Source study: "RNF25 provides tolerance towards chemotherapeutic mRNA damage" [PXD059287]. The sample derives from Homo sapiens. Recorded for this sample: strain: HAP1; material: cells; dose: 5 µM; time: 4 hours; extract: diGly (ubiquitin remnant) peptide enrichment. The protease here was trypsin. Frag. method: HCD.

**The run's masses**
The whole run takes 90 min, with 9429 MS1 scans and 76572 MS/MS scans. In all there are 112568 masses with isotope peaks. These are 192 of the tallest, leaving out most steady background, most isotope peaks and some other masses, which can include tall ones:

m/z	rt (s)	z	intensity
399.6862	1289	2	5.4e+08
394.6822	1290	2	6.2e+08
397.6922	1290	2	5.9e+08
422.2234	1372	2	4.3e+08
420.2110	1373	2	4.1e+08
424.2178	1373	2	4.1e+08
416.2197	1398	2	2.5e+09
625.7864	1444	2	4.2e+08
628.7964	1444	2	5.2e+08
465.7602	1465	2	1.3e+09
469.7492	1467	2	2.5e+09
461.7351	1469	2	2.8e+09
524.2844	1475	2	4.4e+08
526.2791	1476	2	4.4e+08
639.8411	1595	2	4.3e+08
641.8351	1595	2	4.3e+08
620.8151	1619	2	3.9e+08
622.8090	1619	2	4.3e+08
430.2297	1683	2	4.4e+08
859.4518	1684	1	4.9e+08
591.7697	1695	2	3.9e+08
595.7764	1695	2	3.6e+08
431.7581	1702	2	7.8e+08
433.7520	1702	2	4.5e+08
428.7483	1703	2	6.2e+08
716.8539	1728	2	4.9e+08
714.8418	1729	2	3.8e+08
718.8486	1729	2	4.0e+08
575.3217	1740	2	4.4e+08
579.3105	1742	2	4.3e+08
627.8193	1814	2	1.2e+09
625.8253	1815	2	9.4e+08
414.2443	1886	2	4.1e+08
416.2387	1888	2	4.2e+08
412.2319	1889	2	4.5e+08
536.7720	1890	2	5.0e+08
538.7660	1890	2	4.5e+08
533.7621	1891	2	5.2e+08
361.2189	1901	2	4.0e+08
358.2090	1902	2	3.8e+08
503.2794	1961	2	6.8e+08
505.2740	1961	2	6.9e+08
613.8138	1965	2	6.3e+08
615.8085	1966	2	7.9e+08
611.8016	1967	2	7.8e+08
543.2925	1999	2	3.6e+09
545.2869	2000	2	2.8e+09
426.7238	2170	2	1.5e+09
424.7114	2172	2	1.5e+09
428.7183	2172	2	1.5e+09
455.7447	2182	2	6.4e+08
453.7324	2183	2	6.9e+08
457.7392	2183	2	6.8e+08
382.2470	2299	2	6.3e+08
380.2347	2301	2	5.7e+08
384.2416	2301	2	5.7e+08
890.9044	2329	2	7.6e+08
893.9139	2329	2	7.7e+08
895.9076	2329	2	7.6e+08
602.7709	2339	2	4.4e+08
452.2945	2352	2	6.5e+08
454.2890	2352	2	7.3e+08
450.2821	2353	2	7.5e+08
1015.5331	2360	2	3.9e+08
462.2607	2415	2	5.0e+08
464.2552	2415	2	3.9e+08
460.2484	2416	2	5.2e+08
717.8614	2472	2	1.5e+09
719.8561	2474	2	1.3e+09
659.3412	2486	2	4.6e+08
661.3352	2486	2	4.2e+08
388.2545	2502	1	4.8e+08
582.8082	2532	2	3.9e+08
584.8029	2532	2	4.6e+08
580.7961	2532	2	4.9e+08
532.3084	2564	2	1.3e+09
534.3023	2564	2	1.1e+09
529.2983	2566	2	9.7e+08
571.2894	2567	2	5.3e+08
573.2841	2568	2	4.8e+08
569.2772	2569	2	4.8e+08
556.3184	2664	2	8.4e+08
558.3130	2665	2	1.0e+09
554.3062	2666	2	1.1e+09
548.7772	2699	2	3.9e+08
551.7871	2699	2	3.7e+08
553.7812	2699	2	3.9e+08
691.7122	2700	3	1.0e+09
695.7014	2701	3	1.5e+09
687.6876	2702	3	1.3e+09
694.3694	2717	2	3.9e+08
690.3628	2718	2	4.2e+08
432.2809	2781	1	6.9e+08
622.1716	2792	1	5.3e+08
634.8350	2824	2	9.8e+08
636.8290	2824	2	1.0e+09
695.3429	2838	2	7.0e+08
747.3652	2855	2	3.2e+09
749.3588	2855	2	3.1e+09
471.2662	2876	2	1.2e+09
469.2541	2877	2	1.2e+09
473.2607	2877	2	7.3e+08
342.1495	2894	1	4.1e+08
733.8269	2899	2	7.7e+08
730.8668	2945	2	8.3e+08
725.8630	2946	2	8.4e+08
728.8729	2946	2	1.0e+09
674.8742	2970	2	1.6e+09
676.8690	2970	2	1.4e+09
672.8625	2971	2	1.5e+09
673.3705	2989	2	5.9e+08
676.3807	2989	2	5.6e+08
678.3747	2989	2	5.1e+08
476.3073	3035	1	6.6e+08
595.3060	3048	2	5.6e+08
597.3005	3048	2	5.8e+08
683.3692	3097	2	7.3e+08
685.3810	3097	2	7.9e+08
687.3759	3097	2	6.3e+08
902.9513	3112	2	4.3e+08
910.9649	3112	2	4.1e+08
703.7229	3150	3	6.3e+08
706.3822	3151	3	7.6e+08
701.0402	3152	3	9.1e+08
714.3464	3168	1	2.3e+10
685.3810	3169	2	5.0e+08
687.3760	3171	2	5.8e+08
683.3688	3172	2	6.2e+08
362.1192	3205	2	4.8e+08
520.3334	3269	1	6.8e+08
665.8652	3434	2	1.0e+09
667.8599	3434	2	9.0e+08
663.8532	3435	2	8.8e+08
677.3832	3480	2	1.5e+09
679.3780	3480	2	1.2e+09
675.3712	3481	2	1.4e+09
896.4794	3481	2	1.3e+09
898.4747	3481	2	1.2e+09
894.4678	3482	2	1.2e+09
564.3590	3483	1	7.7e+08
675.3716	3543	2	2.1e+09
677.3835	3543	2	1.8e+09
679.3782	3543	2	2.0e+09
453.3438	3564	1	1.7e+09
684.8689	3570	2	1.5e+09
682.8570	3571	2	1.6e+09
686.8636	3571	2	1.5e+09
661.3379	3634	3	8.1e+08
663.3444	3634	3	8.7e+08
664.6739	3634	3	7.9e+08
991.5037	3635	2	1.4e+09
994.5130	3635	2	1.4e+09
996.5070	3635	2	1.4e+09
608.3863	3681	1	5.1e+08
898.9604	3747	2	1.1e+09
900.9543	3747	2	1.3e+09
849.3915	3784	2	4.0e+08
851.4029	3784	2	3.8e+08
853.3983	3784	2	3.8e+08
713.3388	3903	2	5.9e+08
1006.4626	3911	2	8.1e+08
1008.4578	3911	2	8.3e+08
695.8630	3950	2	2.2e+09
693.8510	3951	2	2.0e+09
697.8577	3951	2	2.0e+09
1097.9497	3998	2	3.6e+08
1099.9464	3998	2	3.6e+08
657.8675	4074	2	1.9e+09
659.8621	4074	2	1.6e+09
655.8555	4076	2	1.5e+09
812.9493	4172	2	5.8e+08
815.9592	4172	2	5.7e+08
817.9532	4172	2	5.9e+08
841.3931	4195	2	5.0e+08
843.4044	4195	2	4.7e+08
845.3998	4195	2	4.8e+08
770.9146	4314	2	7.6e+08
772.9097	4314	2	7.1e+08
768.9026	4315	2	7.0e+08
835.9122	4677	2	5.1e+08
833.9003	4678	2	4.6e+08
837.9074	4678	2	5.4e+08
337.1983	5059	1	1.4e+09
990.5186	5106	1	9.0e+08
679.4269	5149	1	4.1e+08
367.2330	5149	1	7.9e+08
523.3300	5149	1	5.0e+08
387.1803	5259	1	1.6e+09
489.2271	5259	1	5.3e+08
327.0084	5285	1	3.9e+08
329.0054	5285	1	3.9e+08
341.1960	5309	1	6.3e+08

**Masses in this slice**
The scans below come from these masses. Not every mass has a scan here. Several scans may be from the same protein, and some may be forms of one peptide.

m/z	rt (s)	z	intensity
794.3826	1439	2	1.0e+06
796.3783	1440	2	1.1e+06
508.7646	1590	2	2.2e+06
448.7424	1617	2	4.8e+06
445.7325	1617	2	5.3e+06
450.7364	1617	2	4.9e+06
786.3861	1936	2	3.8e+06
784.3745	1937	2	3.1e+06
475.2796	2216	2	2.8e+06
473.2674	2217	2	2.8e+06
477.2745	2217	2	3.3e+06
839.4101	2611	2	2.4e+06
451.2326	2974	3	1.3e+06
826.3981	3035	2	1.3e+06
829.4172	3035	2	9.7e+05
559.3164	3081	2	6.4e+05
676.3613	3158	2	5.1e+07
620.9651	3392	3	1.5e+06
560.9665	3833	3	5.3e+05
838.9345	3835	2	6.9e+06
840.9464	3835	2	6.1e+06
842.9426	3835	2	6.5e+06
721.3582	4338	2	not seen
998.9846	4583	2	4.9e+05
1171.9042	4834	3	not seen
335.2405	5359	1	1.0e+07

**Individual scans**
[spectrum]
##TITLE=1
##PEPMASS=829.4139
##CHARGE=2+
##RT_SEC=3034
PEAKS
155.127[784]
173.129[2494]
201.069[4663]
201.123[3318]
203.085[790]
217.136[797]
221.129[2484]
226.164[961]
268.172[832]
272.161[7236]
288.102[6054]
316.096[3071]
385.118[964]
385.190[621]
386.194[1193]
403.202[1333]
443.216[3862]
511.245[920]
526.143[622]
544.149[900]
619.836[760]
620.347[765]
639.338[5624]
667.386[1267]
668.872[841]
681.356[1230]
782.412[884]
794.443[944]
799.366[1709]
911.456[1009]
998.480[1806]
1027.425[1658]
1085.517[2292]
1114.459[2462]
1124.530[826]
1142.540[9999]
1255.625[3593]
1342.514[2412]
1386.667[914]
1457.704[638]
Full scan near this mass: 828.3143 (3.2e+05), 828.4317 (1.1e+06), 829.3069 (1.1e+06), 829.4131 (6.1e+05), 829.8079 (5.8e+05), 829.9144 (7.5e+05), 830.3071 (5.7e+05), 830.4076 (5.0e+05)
Interpreted peaks:
- a2, 173.129
- b2, 201.123
- AM internal, 203.085
- y2, 268.172
- b3, 272.161
- b4-H2O, 385.190
- b4, 403.202
- y6, 667.386
- y7, 782.412
- y8, 911.456
- y9, 998.480
- y10, 1085.517
- y11-H2O, 1124.530
- y11, 1142.540
- y12, 1255.625
- y13, 1386.667
- y14, 1457.704
Matches:
1. SLAMLGSSEDNTALSR(+6) | 99%
Protein: Sorting nexin-1 (SNX1, Q13596)

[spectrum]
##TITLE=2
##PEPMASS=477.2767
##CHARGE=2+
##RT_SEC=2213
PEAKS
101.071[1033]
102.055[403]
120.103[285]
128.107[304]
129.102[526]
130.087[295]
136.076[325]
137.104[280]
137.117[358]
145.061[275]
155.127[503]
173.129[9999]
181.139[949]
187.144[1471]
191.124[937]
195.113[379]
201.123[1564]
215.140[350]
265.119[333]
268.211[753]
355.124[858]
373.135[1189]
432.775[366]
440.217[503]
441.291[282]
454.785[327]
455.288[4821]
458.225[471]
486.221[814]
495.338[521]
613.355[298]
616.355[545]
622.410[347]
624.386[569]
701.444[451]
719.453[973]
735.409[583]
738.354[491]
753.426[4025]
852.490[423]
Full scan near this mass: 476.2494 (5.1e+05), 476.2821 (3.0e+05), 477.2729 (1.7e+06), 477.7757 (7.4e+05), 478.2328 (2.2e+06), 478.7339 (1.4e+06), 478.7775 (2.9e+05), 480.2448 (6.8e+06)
Interpreted peaks:
- imm(E), 102.055
- y1-H2O, 137.117
- y1, 155.127
- a2, 173.129
- b2, 201.123
- y2, 268.211
- EEN-H2O internal, 355.124
- EEN internal, 373.135
- EENI internal, 486.221
- y4, 495.338
- y5, 624.386
- y6-H2O, 735.409
- y6, 753.426
- y7, 852.490
Matches:
1. TVEENILK(+8) | 99%
Protein: Helicase SRCAP (SRCAP, Q6ZRS2)

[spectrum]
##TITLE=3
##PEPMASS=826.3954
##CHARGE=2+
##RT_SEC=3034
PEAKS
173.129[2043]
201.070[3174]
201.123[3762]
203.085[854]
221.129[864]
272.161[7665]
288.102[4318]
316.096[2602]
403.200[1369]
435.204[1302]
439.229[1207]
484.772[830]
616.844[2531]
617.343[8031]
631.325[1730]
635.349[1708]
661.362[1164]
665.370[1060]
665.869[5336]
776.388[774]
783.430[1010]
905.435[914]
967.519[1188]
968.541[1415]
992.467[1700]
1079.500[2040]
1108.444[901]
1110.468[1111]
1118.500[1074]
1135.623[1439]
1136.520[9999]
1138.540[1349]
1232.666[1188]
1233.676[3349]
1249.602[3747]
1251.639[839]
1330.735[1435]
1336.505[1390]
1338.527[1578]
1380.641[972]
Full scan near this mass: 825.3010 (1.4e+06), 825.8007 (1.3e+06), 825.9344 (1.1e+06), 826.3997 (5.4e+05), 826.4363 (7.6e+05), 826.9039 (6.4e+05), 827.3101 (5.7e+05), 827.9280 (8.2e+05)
Relative to scan 1, this peptide measures about 6.04 Da lighter. Shared peaks include scan 1's b2, b3 and b4. Moved by the same mass: that scan's y6 to 661.362, y7 to 776.388, y8 to 905.435, y10 to 1079.500, y11 to 1136.520.
Interpreted peaks:
- a2, 173.129
- b2, 201.123
- AM internal, 203.085
- b3, 272.161
- b4, 403.200
- y6, 661.362
- y7, 776.388
- y8, 905.435
- y9, 992.467
- y10, 1079.500
- y11-H2O, 1118.500
- y11, 1136.520
- y12, 1249.602
- y13, 1380.641
Matches:
1. SLAMLGSSEDNTALSR | 90%
Protein: Sorting nexin-1 (SNX1, Q13596)

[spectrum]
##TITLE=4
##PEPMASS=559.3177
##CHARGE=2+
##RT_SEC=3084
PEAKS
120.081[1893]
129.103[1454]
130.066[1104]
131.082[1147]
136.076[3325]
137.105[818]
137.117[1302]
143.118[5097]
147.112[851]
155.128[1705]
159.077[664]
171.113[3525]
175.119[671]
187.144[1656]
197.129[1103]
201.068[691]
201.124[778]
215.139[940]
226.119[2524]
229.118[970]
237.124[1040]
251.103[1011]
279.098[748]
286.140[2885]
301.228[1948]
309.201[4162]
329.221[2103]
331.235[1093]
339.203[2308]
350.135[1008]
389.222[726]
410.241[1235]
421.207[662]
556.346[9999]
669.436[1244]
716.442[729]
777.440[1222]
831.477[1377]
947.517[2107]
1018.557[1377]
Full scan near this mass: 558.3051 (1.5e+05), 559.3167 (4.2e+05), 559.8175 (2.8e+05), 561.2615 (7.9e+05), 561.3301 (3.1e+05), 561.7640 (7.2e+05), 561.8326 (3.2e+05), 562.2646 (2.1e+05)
Interpreted peaks:
- y1-H2O, 129.103
- imm(Y), 136.076
- a2, 143.118
- y1, 147.112
- b2, 171.113
- y2-NH3, 201.124
- PQ internal, 226.119
- DY-CO internal, 251.103
- DY internal, 279.098
- b3, 286.140
- y3, 331.235
- IPQ internal, 339.203
- ADY internal, 350.135
- PQLA internal, 410.241
- y5, 556.346
- y6, 669.436
- y8, 947.517
- y9, 1018.557
Matches:
1. VADYIPQLAK | 99%
Protein: Isoform 3 of Glutaminase kidney isoform, mitochondrial (GLS, O94925-3) (or a close relative)

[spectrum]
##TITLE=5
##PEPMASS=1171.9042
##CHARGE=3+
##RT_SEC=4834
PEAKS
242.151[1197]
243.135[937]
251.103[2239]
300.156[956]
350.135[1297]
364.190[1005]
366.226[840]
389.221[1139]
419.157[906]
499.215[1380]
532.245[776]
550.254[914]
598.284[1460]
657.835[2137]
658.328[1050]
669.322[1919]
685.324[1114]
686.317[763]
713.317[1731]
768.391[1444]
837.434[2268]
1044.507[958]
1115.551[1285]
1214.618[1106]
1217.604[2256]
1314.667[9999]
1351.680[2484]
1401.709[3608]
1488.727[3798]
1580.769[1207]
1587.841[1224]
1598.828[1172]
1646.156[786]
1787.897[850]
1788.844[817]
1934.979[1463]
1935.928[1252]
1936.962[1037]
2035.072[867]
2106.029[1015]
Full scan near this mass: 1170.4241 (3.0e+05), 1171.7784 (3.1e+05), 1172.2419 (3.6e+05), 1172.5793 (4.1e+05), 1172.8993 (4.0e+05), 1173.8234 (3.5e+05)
Interpreted peaks:
- IE internal, 243.135
- b2, 251.103
- IEG internal, 300.156
- EGY internal, 350.135
- b3, 364.190
- PSQAD internal, 499.215
- b5-H2O, 532.245
- b5, 550.254
- PSQADV internal, 598.284
- y11++, 657.835
- a6, 685.324
- b6, 713.317
- y6, 837.434
- y19-NH3++, 1044.507
- y10, 1217.604
- y11, 1314.667
- y25++, 1351.680
- y12, 1401.709
- y13, 1488.727
- y16, 1787.897
- y17, 1934.979
Matches:
1. SYIEGYVPSQADVAVFEAVSSPPPADLC[+125.0477]HALR | 90%
Protein: Elongation factor 1-beta (EEF1B2, P24534)

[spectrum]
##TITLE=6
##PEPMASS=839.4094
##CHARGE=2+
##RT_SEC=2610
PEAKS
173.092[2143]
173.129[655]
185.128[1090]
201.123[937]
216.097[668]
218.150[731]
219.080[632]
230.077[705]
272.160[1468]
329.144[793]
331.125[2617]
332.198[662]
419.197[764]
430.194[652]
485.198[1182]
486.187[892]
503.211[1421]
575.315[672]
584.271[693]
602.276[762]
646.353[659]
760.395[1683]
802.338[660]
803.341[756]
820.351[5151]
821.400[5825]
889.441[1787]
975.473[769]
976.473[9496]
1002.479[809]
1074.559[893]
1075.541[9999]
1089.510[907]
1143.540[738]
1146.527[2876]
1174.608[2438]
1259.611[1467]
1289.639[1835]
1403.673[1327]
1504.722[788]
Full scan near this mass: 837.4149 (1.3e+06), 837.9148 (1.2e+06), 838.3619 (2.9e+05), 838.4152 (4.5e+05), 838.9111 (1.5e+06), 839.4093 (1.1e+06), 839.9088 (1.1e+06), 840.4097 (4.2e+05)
Interpreted peaks:
- a2, 173.129
- y1, 185.128
- b2, 201.123
- b3, 272.160
- b4, 419.197
- y9, 1002.479
- y10, 1089.510
- y11, 1146.527
- y12, 1259.611
Matches:
1. SLAM(ox)LGSSEDNTALSR(+10) | 90%
Protein: Sorting nexin-1 (SNX1, Q13596)

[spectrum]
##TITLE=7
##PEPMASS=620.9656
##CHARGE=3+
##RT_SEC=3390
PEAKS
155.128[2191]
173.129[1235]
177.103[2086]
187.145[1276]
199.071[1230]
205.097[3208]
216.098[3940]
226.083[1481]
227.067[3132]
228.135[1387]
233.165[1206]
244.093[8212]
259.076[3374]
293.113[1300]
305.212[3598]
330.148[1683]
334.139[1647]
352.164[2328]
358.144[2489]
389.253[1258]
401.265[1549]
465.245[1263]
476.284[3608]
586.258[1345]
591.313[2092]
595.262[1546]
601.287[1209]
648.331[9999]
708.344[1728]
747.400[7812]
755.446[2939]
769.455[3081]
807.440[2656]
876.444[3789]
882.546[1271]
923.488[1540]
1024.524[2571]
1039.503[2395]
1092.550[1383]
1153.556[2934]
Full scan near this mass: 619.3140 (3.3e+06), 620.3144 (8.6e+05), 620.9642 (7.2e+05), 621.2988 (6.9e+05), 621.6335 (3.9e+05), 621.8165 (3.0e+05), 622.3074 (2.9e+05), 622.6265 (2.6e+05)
Interpreted peaks:
- FG-CO internal, 177.103
- FG internal, 205.097
- a2, 216.098
- b2-H2O, 226.083
- b2-NH3, 227.067
- IN internal, 228.135
- b2, 244.093
- YE internal, 293.113
- FGF internal, 352.164
- y2, 389.253
- y3, 476.284
- y4, 591.313
- b5, 595.262
- y5, 648.331
- b6, 708.344
- y6, 747.400
- y7, 876.444
- y8, 1039.503
- y9, 1153.556
Matches:
1. DQFGFINYEVGDSK(gg)K | 80%
2. DQFGFINYEVGDSKK(gg) | 15%
Same sequence; the site is what is uncertain.
Protein: Cold shock domain-containing protein E1 (CSDE1, O75534)

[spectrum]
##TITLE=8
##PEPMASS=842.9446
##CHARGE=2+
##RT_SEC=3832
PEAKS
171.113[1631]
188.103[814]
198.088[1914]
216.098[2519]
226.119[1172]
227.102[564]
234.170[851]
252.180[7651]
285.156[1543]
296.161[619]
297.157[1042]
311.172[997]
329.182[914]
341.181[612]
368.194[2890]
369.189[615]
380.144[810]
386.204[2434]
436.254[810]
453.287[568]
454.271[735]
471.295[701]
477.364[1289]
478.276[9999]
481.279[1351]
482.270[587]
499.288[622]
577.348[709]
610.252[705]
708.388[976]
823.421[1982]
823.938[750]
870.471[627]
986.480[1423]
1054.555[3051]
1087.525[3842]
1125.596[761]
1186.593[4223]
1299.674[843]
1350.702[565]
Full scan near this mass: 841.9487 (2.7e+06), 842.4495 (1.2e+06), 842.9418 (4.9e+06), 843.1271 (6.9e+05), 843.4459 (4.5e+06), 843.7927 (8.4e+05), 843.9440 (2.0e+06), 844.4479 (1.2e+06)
Interpreted peaks:
- b2, 171.113
- NT-CO internal, 188.103
- NT-H2O internal, 198.088
- NT internal, 216.098
- PE internal, 227.102
- y2-H2O, 234.170
- y2, 252.180
- b3, 285.156
- INT-H2O internal, 311.172
- INT internal, 329.182
- b4-H2O, 368.194
- TYD internal, 380.144
- b4, 386.204
- a5, 471.295
- y4, 478.276
- b5-H2O, 481.279
- b5, 499.288
- y5, 577.348
- y6, 708.388
- y7, 823.421
- y8, 986.480
- y9, 1087.525
- y10, 1186.593
- y11, 1299.674
Matches:
1. GINTLVTYDMVPEPK(+8) | 99%
Protein: Cytochrome c oxidase subunit 5A, mitochondrial (COX5A, P20674)

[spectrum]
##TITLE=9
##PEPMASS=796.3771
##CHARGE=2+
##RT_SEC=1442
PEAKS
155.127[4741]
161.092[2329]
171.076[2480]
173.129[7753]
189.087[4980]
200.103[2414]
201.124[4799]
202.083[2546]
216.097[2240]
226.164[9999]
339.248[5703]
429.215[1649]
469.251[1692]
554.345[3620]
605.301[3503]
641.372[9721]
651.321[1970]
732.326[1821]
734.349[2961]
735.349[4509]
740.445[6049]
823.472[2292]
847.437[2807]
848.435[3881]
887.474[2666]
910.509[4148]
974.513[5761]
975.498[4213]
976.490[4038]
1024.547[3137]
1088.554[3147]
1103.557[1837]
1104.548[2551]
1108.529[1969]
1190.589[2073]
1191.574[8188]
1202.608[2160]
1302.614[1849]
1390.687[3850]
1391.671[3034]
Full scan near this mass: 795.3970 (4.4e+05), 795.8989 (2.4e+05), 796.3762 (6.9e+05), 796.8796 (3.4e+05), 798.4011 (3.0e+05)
Interpreted peaks:
- y1, 155.127
- a2, 161.092
- b2-H2O, 171.076
- b2, 189.087
- SN internal, 202.083
- NT internal, 216.097
- y2, 226.164
- y3, 339.248
- y5, 554.345
- y6, 641.372
- y7, 740.445
- y8, 887.474
- y9-CH4SO, 910.509
- y9, 974.513
- y10-CH4SO, 1024.547
- y10, 1088.554
- y11, 1202.608
Matches:
1. TSSNNNSM(ox)VSNTLAK(+8) | 99%
Protein: Nibrin (NBN, O60934)

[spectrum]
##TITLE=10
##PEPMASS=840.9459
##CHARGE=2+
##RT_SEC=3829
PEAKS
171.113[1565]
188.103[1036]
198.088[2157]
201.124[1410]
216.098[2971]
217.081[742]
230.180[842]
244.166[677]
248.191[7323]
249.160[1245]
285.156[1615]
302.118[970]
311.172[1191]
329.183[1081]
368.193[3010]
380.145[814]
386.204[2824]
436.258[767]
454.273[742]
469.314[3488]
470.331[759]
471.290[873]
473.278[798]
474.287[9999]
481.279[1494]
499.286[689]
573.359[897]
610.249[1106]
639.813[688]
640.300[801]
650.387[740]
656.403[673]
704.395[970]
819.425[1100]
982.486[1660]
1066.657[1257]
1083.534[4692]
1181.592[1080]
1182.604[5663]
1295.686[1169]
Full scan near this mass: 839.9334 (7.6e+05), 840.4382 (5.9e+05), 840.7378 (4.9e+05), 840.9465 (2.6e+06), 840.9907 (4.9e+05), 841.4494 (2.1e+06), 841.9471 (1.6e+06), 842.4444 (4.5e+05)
Against scan 8, this peptide measures about 4.00 Da lighter. Shared peaks include scan 8's b2, b3, b4 and b5. Moved by the same mass: that scan's y4 to 474.287, y5 to 573.359, y6 to 704.395, y7 to 819.425, y8 to 982.486.
Interpreted peaks:
- b2, 171.113
- NT-CO internal, 188.103
- NT-H2O internal, 198.088
- VT internal, 201.124
- NT internal, 216.098
- y2-H2O, 230.180
- y2, 248.191
- b3, 285.156
- INT-H2O internal, 311.172
- INT internal, 329.183
- b4-H2O, 368.193
- TYD internal, 380.145
- b4, 386.204
- a5, 471.290
- y4, 474.287
- b5-H2O, 481.279
- b5, 499.286
- y5, 573.359
- y6, 704.395
- y7, 819.425
- y8, 982.486
- y9, 1083.534
- y10, 1182.604
- y11, 1295.686
Matches:
1. GINTLVTYDMVPEPK(+4) | 99%
Protein: Cytochrome c oxidase subunit 5A, mitochondrial (COX5A, P20674)

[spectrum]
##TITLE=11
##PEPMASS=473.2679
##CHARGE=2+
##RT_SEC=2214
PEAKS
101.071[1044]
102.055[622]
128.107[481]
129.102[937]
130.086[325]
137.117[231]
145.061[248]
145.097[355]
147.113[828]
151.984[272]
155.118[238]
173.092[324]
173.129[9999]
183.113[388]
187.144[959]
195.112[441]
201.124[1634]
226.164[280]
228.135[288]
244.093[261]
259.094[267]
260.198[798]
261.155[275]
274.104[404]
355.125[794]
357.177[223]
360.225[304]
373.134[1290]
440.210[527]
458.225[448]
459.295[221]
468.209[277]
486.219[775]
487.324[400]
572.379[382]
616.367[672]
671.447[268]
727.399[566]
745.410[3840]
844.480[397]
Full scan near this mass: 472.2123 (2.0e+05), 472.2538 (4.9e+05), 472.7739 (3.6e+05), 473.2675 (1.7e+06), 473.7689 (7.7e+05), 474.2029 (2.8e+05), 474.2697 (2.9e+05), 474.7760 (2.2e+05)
Relative to scan 2, this peptide measures about 8.02 Da lighter. Shared peaks include that scan's b2. Shifted by that mass: that scan's y1 to 147.113, y2 to 260.198, y4 to 487.324, y5 to 616.367, y6 to 745.410.
Interpreted peaks:
- imm(E), 102.055
- y1-H2O, 129.102
- y1-NH3, 130.086
- y1, 147.113
- a2, 173.129
- b2-H2O, 183.113
- b2, 201.124
- NI internal, 228.135
- EN internal, 244.093
- EE internal, 259.094
- y2, 260.198
- EEN-H2O internal, 355.125
- ENI internal, 357.177
- EEN internal, 373.134
- EENI internal, 486.219
- y4, 487.324
- y5, 616.367
- y6-H2O, 727.399
- y6, 745.410
- y7, 844.480
Matches:
1. TVEENILK | 99%
Protein: Helicase SRCAP (SRCAP, Q6ZRS2)
Likely co-fragmented peptide: SGEVLVNVK, 2+, precursor 472.77. Ions: b2 145.061, b3 274.104, y3 360.225, y4 459.295, y5 572.379, y6 671.447

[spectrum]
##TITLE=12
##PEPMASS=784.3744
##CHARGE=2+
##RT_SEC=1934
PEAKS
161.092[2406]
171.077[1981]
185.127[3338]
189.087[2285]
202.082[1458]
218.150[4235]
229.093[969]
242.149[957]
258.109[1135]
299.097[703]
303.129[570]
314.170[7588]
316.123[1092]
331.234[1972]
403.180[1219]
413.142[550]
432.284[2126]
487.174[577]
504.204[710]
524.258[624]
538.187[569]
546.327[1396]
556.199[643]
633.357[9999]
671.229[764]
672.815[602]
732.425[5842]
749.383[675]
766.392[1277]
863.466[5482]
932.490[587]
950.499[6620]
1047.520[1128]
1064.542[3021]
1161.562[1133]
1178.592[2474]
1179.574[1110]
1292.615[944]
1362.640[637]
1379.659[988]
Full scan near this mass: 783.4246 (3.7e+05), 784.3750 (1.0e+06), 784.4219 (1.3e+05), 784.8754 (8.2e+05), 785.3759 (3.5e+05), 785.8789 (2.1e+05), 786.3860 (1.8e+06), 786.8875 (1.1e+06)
Against scan 9, the neutral mass is about 24.01 Da lighter. Shared peaks include that scan's b2. Moved by the same mass: scan 9's y8 to 863.466, y9 to 950.499, y10 to 1064.542, y11 to 1178.592.
Interpreted peaks:
- a2, 161.092
- b2-H2O, 171.077
- LA internal, 185.127
- b2, 189.087
- SN internal, 202.082
- y2, 218.150
- NN internal, 229.093
- b3-H2O, 258.109
- SNT internal, 303.129
- SNN internal, 316.123
- y3, 331.234
- y4, 432.284
- b5-NH3, 487.174
- b5, 504.204
- y10-NH3++, 524.258
- y5, 546.327
- y6, 633.357
- y7, 732.425
- y8, 863.466
- y9-H2O, 932.490
- y9, 950.499
- y10-NH3, 1047.520
- y10, 1064.542
- y11-NH3, 1161.562
- y11, 1178.592
- y12, 1292.615
- y13-NH3, 1362.640
- y13, 1379.659
Matches:
1. TSSNNNSMVSNTLAK | 99%
Protein: Nibrin (NBN, O60934)

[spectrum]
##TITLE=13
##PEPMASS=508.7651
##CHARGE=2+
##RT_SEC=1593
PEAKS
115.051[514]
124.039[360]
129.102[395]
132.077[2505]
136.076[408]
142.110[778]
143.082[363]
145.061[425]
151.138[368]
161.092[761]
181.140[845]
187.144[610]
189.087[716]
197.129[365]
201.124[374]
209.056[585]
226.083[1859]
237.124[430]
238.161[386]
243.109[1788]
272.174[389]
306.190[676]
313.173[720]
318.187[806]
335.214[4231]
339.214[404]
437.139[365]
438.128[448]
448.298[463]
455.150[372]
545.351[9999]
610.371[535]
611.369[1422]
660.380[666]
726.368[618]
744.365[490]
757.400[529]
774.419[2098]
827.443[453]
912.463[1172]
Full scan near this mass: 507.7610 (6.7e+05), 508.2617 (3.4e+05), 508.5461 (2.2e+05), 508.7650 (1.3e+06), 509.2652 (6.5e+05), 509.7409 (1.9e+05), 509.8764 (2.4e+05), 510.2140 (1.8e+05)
Interpreted peaks:
- y1, 181.140
- b2-NH3, 226.083
- y2, 238.161
- b2, 243.109
- y3-NH3, 318.187
- y3, 335.214
- y4, 448.298
- b4-NH3, 455.150
- y5, 545.351
- y6, 660.380
- y7-NH3, 757.400
- y7, 774.419
Matches:
1. NQNDPLPGR(+6) | 99%
Protein: Cold shock domain-containing protein E1 (CSDE1, O75534)

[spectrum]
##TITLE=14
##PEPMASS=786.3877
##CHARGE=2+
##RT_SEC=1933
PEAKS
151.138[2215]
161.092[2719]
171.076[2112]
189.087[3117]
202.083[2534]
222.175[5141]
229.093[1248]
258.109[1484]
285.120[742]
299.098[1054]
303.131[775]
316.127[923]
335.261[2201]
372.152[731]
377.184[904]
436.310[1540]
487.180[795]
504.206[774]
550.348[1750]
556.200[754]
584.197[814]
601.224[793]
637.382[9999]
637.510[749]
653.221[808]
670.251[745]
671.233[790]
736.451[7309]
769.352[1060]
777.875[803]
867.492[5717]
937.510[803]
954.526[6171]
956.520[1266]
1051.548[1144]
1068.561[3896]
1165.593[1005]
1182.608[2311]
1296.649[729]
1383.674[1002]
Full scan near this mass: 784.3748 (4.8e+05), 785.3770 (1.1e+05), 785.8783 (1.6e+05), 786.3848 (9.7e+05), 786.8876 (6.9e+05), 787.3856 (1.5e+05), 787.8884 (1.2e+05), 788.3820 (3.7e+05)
Compared with scan 12, the neutral mass is about 4.03 Da heavier. Shared peaks include scan 12's b2 and b5. Shifted by that mass: scan 12's y2 to 222.175, y3 to 335.261, y4 to 436.310, y5 to 550.348, y6 to 637.382.
Interpreted peaks:
- y1, 151.138
- a2, 161.092
- b2-H2O, 171.076
- b2, 189.087
- SN internal, 202.083
- y2, 222.175
- NN internal, 229.093
- b3-H2O, 258.109
- SNT-H2O internal, 285.120
- SNT internal, 303.131
- SNN internal, 316.127
- y3, 335.261
- b4-H2O, 372.152
- y4, 436.310
- b5-NH3, 487.180
- b5, 504.206
- y5, 550.348
- b6-NH3, 601.224
- y6, 637.382
- y7, 736.451
- precursor-NH3++, 777.875
- y8, 867.492
- y9, 954.526
- y10-NH3, 1051.548
- y10, 1068.561
- y11-NH3, 1165.593
- y11, 1182.608
- y12, 1296.649
- y13, 1383.674
Matches:
1. TSSNNNSMVSNTLAK(+4) | 99%
Protein: Nibrin (NBN, O60934)

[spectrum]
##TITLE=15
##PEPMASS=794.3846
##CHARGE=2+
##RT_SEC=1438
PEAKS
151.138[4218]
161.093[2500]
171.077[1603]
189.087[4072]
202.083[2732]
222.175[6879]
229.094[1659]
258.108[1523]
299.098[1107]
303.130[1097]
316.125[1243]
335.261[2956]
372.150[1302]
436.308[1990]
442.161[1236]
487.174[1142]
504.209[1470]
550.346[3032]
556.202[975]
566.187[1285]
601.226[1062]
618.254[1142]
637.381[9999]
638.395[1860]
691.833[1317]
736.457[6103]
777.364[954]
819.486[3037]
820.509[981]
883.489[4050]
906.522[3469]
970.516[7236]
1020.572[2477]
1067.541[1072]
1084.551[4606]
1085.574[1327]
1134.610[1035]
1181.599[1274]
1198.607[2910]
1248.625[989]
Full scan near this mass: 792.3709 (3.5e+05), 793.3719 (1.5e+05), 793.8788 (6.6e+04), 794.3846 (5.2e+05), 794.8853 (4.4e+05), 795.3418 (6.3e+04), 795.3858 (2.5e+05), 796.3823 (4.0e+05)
Compared with scan 14, this peptide measures about 15.99 Da heavier. Recurring here: that scan's b5, y1, y2, y3, y4, y5, y6 and y7. Shifted by that mass: scan 14's y8 to 883.489, y9 to 970.516, y10 to 1084.551, y11 to 1198.607.
Interpreted peaks:
- y1, 151.138
- a2, 161.093
- b2-H2O, 171.077
- b2, 189.087
- SN internal, 202.083
- y2, 222.175
- NN internal, 229.094
- b3-H2O, 258.108
- SNT internal, 303.130
- SNN internal, 316.125
- y3, 335.261
- b4-H2O, 372.150
- y4, 436.308
- b5-NH3, 487.174
- b5, 504.209
- y5, 550.346
- b6-NH3, 601.226
- b6, 618.254
- y6, 637.381
- y13-NH3++, 691.833
- y7, 736.457
- y8-CH4SO, 819.486
- y8, 883.489
- y9-CH4SO, 906.522
- y9, 970.516
- y10-NH3, 1067.541
- y10, 1084.551
- y11-CH4SO, 1134.610
- y11, 1198.607
Matches:
1. TSSNNNSM(ox)VSNTLAK(+4) | 99%
Protein: Nibrin (NBN, O60934)

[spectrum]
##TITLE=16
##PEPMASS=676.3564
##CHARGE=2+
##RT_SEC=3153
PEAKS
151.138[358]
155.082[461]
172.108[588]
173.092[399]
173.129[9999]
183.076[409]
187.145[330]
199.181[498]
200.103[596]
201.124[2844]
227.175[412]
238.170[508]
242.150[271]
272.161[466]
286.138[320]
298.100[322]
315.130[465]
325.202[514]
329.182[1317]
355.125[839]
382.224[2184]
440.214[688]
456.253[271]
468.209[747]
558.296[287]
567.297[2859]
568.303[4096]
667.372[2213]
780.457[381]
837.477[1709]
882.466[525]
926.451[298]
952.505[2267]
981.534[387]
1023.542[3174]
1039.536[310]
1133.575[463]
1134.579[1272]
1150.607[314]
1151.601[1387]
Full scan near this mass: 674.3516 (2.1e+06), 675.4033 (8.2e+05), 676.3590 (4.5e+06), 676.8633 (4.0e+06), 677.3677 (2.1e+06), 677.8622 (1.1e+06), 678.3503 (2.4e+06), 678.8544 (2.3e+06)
Interpreted peaks:
- y1, 151.138
- QA-CO internal, 172.108
- a2, 173.129
- QA internal, 200.103
- b2, 201.124
- y2, 238.170
- IQ internal, 242.150
- DGL internal, 286.138
- QAD internal, 315.130
- y3, 325.202
- b3, 329.182
- y4, 382.224
- y11-H2O++, 567.297
- y5, 568.303
- y6, 667.372
- y7, 780.457
- y8, 837.477
- y9, 952.505
- y10, 1023.542
- y11-NH3, 1134.579
- y11, 1151.601
Matches:
1. SIQADGLVWGSSK(+4) | 90%
Protein: Elongation factor 1-beta (EEF1B2, P24534)

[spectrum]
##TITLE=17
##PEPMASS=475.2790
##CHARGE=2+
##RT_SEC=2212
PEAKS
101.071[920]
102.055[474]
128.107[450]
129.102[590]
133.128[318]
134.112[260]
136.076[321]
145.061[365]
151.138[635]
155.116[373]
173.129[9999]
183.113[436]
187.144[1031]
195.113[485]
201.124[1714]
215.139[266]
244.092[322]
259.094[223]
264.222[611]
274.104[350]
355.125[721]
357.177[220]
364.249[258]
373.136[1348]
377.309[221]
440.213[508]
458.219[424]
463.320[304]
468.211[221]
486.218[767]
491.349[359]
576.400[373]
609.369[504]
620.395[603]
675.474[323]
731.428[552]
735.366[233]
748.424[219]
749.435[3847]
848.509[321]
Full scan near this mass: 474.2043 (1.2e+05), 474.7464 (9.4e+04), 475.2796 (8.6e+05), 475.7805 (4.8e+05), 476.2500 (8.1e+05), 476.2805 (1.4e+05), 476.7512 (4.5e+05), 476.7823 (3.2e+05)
Relative to scan 11, the neutral mass is about 4.02 Da heavier. Recurring here: that scan's b2. Shifted by that mass: scan 11's y1 to 151.138, y2 to 264.222, y4 to 491.349, y5 to 620.395, y6 to 749.435.
Interpreted peaks:
- imm(E), 102.055
- y1-H2O, 133.128
- y1-NH3, 134.112
- y1, 151.138
- a2, 173.129
- b2-H2O, 183.113
- b2, 201.124
- EN internal, 244.092
- EE internal, 259.094
- y2, 264.222
- EEN-H2O internal, 355.125
- ENI internal, 357.177
- EEN internal, 373.136
- y3, 377.309
- EENI internal, 486.218
- y4, 491.349
- y5, 620.395
- y6-H2O, 731.428
- y6, 749.435
- y7, 848.509
Matches:
1. TVEENILK(+4) | 99%
Protein: Helicase SRCAP (SRCAP, Q6ZRS2)

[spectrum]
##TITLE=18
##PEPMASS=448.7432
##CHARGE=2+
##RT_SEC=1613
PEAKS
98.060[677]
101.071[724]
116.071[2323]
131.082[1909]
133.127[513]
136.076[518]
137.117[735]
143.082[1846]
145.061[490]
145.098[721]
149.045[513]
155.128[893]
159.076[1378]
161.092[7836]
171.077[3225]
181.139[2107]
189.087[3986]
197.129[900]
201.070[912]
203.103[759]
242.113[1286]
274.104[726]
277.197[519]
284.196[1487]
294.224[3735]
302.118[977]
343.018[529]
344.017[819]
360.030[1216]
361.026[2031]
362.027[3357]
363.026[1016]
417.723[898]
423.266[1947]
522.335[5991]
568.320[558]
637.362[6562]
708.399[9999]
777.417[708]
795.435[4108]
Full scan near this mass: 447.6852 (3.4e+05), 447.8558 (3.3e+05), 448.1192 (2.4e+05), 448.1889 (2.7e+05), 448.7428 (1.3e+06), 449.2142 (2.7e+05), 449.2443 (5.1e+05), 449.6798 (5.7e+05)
Interpreted peaks:
- SA-CO internal, 131.082
- SA internal, 159.076
- a2, 161.092
- b2-H2O, 171.077
- y1, 181.139
- b2, 189.087
- b3-H2O, 242.113
- SAD internal, 274.104
- y2-NH3, 277.197
- y2, 294.224
- y3, 423.266
- y4, 522.335
- y5, 637.362
- y6, 708.399
- y7-H2O, 777.417
- y7, 795.435
Matches:
1. TSADVEIR(+6) | 99%
Protein: Helicase SRCAP (SRCAP, Q6ZRS2)

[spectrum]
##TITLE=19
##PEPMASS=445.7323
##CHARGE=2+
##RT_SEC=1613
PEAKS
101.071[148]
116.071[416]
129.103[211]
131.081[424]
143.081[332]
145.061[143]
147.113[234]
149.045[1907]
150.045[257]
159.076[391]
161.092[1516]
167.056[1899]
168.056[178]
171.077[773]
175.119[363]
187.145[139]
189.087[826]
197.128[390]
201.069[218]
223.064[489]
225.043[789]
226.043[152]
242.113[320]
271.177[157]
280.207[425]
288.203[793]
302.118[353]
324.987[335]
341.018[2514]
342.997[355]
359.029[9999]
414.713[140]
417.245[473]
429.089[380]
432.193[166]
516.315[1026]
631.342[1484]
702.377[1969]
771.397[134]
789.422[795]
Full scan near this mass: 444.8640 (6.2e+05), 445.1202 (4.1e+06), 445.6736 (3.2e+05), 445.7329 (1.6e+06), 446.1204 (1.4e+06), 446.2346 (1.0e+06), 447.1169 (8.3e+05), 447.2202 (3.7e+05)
Relative to scan 18, this peptide measures about 6.02 Da lighter. The peaks in common include scan 18's b2. Moved by the same mass: scan 18's y1 to 175.119, y2 to 288.203, y3 to 417.245, y4 to 516.315, y5 to 631.342.
Interpreted peaks:
- a2, 161.092
- b2-H2O, 171.077
- y1, 175.119
- b2, 189.087
- b3-H2O, 242.113
- y2-NH3, 271.177
- y2, 288.203
- y3, 417.245
- y4, 516.315
- y5, 631.342
- y6, 702.377
- y7-H2O, 771.397
Matches:
1. TSADVEIR | 99%
Protein: Helicase SRCAP (SRCAP, Q6ZRS2)

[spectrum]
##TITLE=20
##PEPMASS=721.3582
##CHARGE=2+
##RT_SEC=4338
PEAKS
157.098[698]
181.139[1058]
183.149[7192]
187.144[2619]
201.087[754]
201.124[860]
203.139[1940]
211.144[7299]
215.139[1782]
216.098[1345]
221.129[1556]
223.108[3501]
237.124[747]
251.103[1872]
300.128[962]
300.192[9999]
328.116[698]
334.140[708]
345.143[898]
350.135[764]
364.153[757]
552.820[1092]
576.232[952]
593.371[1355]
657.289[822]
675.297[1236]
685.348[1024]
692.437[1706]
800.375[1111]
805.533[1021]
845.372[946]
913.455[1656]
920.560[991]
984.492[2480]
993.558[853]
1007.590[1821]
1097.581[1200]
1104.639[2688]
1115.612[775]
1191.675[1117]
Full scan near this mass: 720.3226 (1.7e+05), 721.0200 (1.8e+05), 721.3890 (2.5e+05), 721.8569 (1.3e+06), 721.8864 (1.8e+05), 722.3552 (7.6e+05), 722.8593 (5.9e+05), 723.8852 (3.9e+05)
Interpreted peaks:
- y1, 181.139
- b3, 216.098
- b4, 345.143
- y4, 685.348
- y5, 800.375
- y6, 913.455
- y7, 984.492
- y8, 1097.581
Matches:
1. SGAELALDYLC[+125.0477]R[+6.0201] | 90%
Protein: Protein cholesin (CHLSN, Q9BRJ6)

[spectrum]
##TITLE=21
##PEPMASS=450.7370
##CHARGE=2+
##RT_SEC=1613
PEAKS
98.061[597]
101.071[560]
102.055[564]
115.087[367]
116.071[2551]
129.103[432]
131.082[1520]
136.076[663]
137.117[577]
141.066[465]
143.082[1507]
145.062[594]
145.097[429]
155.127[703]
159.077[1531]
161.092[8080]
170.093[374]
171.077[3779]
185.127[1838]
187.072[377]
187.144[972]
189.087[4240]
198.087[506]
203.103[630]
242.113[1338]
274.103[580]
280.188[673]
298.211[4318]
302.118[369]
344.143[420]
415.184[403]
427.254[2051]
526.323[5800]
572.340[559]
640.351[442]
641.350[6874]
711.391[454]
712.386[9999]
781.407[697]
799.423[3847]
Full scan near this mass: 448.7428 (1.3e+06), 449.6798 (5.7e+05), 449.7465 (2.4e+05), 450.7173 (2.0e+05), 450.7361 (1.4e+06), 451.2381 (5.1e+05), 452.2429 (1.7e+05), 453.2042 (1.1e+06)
Against scan 19, this peptide measures about 10.01 Da heavier. The peaks in common include that scan's b2. Moved by the same mass: scan 19's y1 to 185.127, y2 to 298.211, y3 to 427.254, y4 to 526.323, y5 to 641.350.
Interpreted peaks:
- imm(E), 102.055
- SA-CO internal, 131.082
- SA-H2O internal, 141.066
- SA internal, 159.077
- a2, 161.092
- b2-H2O, 171.077
- y1, 185.127
- AD internal, 187.072
- b2, 189.087
- b3-H2O, 242.113
- SAD internal, 274.103
- y2, 298.211
- DVE internal, 344.143
- ADVE internal, 415.184
- y3, 427.254
- y4, 526.323
- y5, 641.350
- y6, 712.386
- y7-H2O, 781.407
- y7, 799.423
Matches:
1. TSADVEIR(+10) | 99%
Protein: Helicase SRCAP (SRCAP, Q6ZRS2)

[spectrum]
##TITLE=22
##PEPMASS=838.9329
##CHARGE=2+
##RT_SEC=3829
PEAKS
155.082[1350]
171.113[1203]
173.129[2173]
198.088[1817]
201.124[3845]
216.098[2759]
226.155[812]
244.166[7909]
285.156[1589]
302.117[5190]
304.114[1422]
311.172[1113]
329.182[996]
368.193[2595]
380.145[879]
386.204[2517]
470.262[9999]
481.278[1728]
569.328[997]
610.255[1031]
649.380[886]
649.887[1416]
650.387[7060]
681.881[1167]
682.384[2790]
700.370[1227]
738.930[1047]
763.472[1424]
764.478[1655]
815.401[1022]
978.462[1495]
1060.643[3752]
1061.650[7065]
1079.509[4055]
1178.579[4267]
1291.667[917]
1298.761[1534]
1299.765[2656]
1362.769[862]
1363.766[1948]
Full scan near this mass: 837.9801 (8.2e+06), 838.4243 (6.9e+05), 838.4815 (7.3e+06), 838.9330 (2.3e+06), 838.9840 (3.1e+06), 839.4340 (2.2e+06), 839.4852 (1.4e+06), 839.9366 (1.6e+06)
Against scan 10, this peptide measures about 4.03 Da lighter. Recurring here: that scan's b2, b3 and b4. Moved by the same mass: that scan's y2 to 244.166, y4 to 470.262, y5 to 569.328, y6 to 700.370, y7 to 815.401.
Interpreted peaks:
- b2, 171.113
- VT-CO internal, 173.129
- NT-H2O internal, 198.088
- VT internal, 201.124
- NT internal, 216.098
- y2-H2O, 226.155
- y2, 244.166
- b3, 285.156
- INT-H2O internal, 311.172
- INT internal, 329.182
- b4-H2O, 368.193
- TYD internal, 380.145
- b4, 386.204
- y4, 470.262
- b5-H2O, 481.278
- y5, 569.328
- b7-NH3, 682.384
- y6, 700.370
- y7, 815.401
- y8, 978.462
- y9, 1079.509
- y10, 1178.579
- y11, 1291.667
Matches:
1. GINTLVTYDMVPEPK | 99%
Protein: Cytochrome c oxidase subunit 5A, mitochondrial (COX5A, P20674)

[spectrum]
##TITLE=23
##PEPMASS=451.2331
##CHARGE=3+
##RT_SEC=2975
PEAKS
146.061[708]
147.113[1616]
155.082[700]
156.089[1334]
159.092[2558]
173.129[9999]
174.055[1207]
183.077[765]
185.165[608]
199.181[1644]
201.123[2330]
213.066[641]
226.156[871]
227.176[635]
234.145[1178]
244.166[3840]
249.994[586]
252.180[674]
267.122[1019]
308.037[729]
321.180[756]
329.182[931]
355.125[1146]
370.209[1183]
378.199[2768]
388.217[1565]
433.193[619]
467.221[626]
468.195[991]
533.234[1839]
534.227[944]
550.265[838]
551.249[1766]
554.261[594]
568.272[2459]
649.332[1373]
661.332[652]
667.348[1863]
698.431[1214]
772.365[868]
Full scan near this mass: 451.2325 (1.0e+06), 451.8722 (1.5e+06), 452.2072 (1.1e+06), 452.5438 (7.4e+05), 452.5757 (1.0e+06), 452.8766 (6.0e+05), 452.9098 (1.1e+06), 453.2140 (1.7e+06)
Interpreted peaks:
- y1, 147.113
- imm(W), 159.092
- a2, 173.129
- b2, 201.123
- y2, 234.145
- y3, 321.180
- b3, 329.182
- y4, 378.199
- y5-H2O, 550.265
- y5-NH3, 551.249
- b6-H2O, 554.261
- y5, 568.272
- y6-H2O, 649.332
- y6, 667.348
Matches:
1. SIQADGLVW(kyn)GSSK | 90%
Protein: Elongation factor 1-beta (EEF1B2, P24534)

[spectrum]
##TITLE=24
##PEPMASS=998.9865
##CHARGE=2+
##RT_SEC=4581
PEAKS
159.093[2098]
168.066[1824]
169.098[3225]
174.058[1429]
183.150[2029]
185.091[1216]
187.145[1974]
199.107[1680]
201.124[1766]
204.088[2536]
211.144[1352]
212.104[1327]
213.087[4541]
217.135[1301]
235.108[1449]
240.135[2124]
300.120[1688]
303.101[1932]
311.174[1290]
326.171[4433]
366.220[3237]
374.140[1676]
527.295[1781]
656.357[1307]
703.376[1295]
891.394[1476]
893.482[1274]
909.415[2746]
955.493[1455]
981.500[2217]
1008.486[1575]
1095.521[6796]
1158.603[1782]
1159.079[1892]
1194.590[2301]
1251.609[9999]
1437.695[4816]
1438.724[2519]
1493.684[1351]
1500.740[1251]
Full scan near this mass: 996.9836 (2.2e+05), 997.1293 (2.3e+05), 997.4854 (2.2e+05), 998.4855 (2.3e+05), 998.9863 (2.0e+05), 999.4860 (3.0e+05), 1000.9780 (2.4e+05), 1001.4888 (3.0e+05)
Interpreted peaks:
- imm(W), 159.093
- b2, 235.108
- SPD internal, 300.120
- PDL internal, 326.171
- y3, 366.220
- y7, 909.415
- y8, 1008.486
- y9, 1095.521
- y10, 1194.590
- y11, 1251.609
- y12, 1437.695
Matches:
1. FSPDLWGVSVC[+125.0477]TVDGQR[+6.0201] | 90%
Protein: Isoform 3 of Glutaminase kidney isoform, mitochondrial (GLS, O94925-3) (or a close relative)

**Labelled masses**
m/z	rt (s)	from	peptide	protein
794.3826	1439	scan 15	TSSNNNSM(ox)VSNTLAK(+4)	NBN
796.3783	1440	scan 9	TSSNNNSM(ox)VSNTLAK(+8)	NBN
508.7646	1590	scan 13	NQNDPLPGR(+6)	CSDE1
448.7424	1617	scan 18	TSADVEIR(+6)	SRCAP
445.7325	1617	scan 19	TSADVEIR	SRCAP
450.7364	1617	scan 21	TSADVEIR(+10)	SRCAP
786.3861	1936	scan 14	TSSNNNSMVSNTLAK(+4)	NBN
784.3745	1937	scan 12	TSSNNNSMVSNTLAK	NBN
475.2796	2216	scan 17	TVEENILK(+4)	SRCAP
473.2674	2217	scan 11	TVEENILK	SRCAP
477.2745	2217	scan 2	TVEENILK(+8)	SRCAP
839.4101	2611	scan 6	SLAM(ox)LGSSEDNTALSR(+10)	SNX1
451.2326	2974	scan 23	SIQADGLVW(kyn)GSSK	EEF1B2
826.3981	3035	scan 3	SLAMLGSSEDNTALSR	SNX1
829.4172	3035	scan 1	SLAMLGSSEDNTALSR(+6)	SNX1
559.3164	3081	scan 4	VADYIPQLAK	GLS (or a close relative)
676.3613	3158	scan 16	SIQADGLVWGSSK(+4)	EEF1B2
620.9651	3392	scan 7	DQFGFINYEVGDSK(gg)K (site uncertain)	CSDE1
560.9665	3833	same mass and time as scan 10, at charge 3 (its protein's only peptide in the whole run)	GINTLVTYDMVPEPK(+4)	COX5A (rests on one peptide)
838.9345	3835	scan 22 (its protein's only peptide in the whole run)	GINTLVTYDMVPEPK	COX5A (rests on one peptide)
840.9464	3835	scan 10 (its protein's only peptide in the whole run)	GINTLVTYDMVPEPK(+4)	COX5A (rests on one peptide)
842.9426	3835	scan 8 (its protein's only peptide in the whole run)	GINTLVTYDMVPEPK(+8)	COX5A (rests on one peptide)
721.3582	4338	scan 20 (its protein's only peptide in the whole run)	SGAELALDYLC[+125.0477]R[+6.0201]	CHLSN (rests on one peptide)
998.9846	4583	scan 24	FSPDLWGVSVC[+125.0477]TVDGQR[+6.0201]	GLS (or a close relative)
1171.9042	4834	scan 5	SYIEGYVPSQADVAVFEAVSSPPPADLC[+125.0477]HALR	EEF1B2
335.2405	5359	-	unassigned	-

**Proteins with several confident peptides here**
- Scans 2, 11, 17, 18, 19 and 21: 2 peptides of Helicase SRCAP (SRCAP, Q6ZRS2). These scans cover residues 2171-2178 and 2724-2731 of its 3230 residues.
- Scans 4 and 24: 2 peptides of Isoform 3 of Glutaminase kidney isoform, mitochondrial (GLS, O94925-3). These scans cover residues 246-272 of its 598 residues. Each could also come from a close relative.
- Scans 5, 16 and 23: 2 peptides of Elongation factor 1-beta (EEF1B2, P24534). These scans cover residues 23-54 and 164-176 of its 225 residues.
- Scans 7 and 13: 2 peptides of Cold shock domain-containing protein E1 (CSDE1, O75534). These scans cover residues 278-286 and 683-697 of its 798 residues.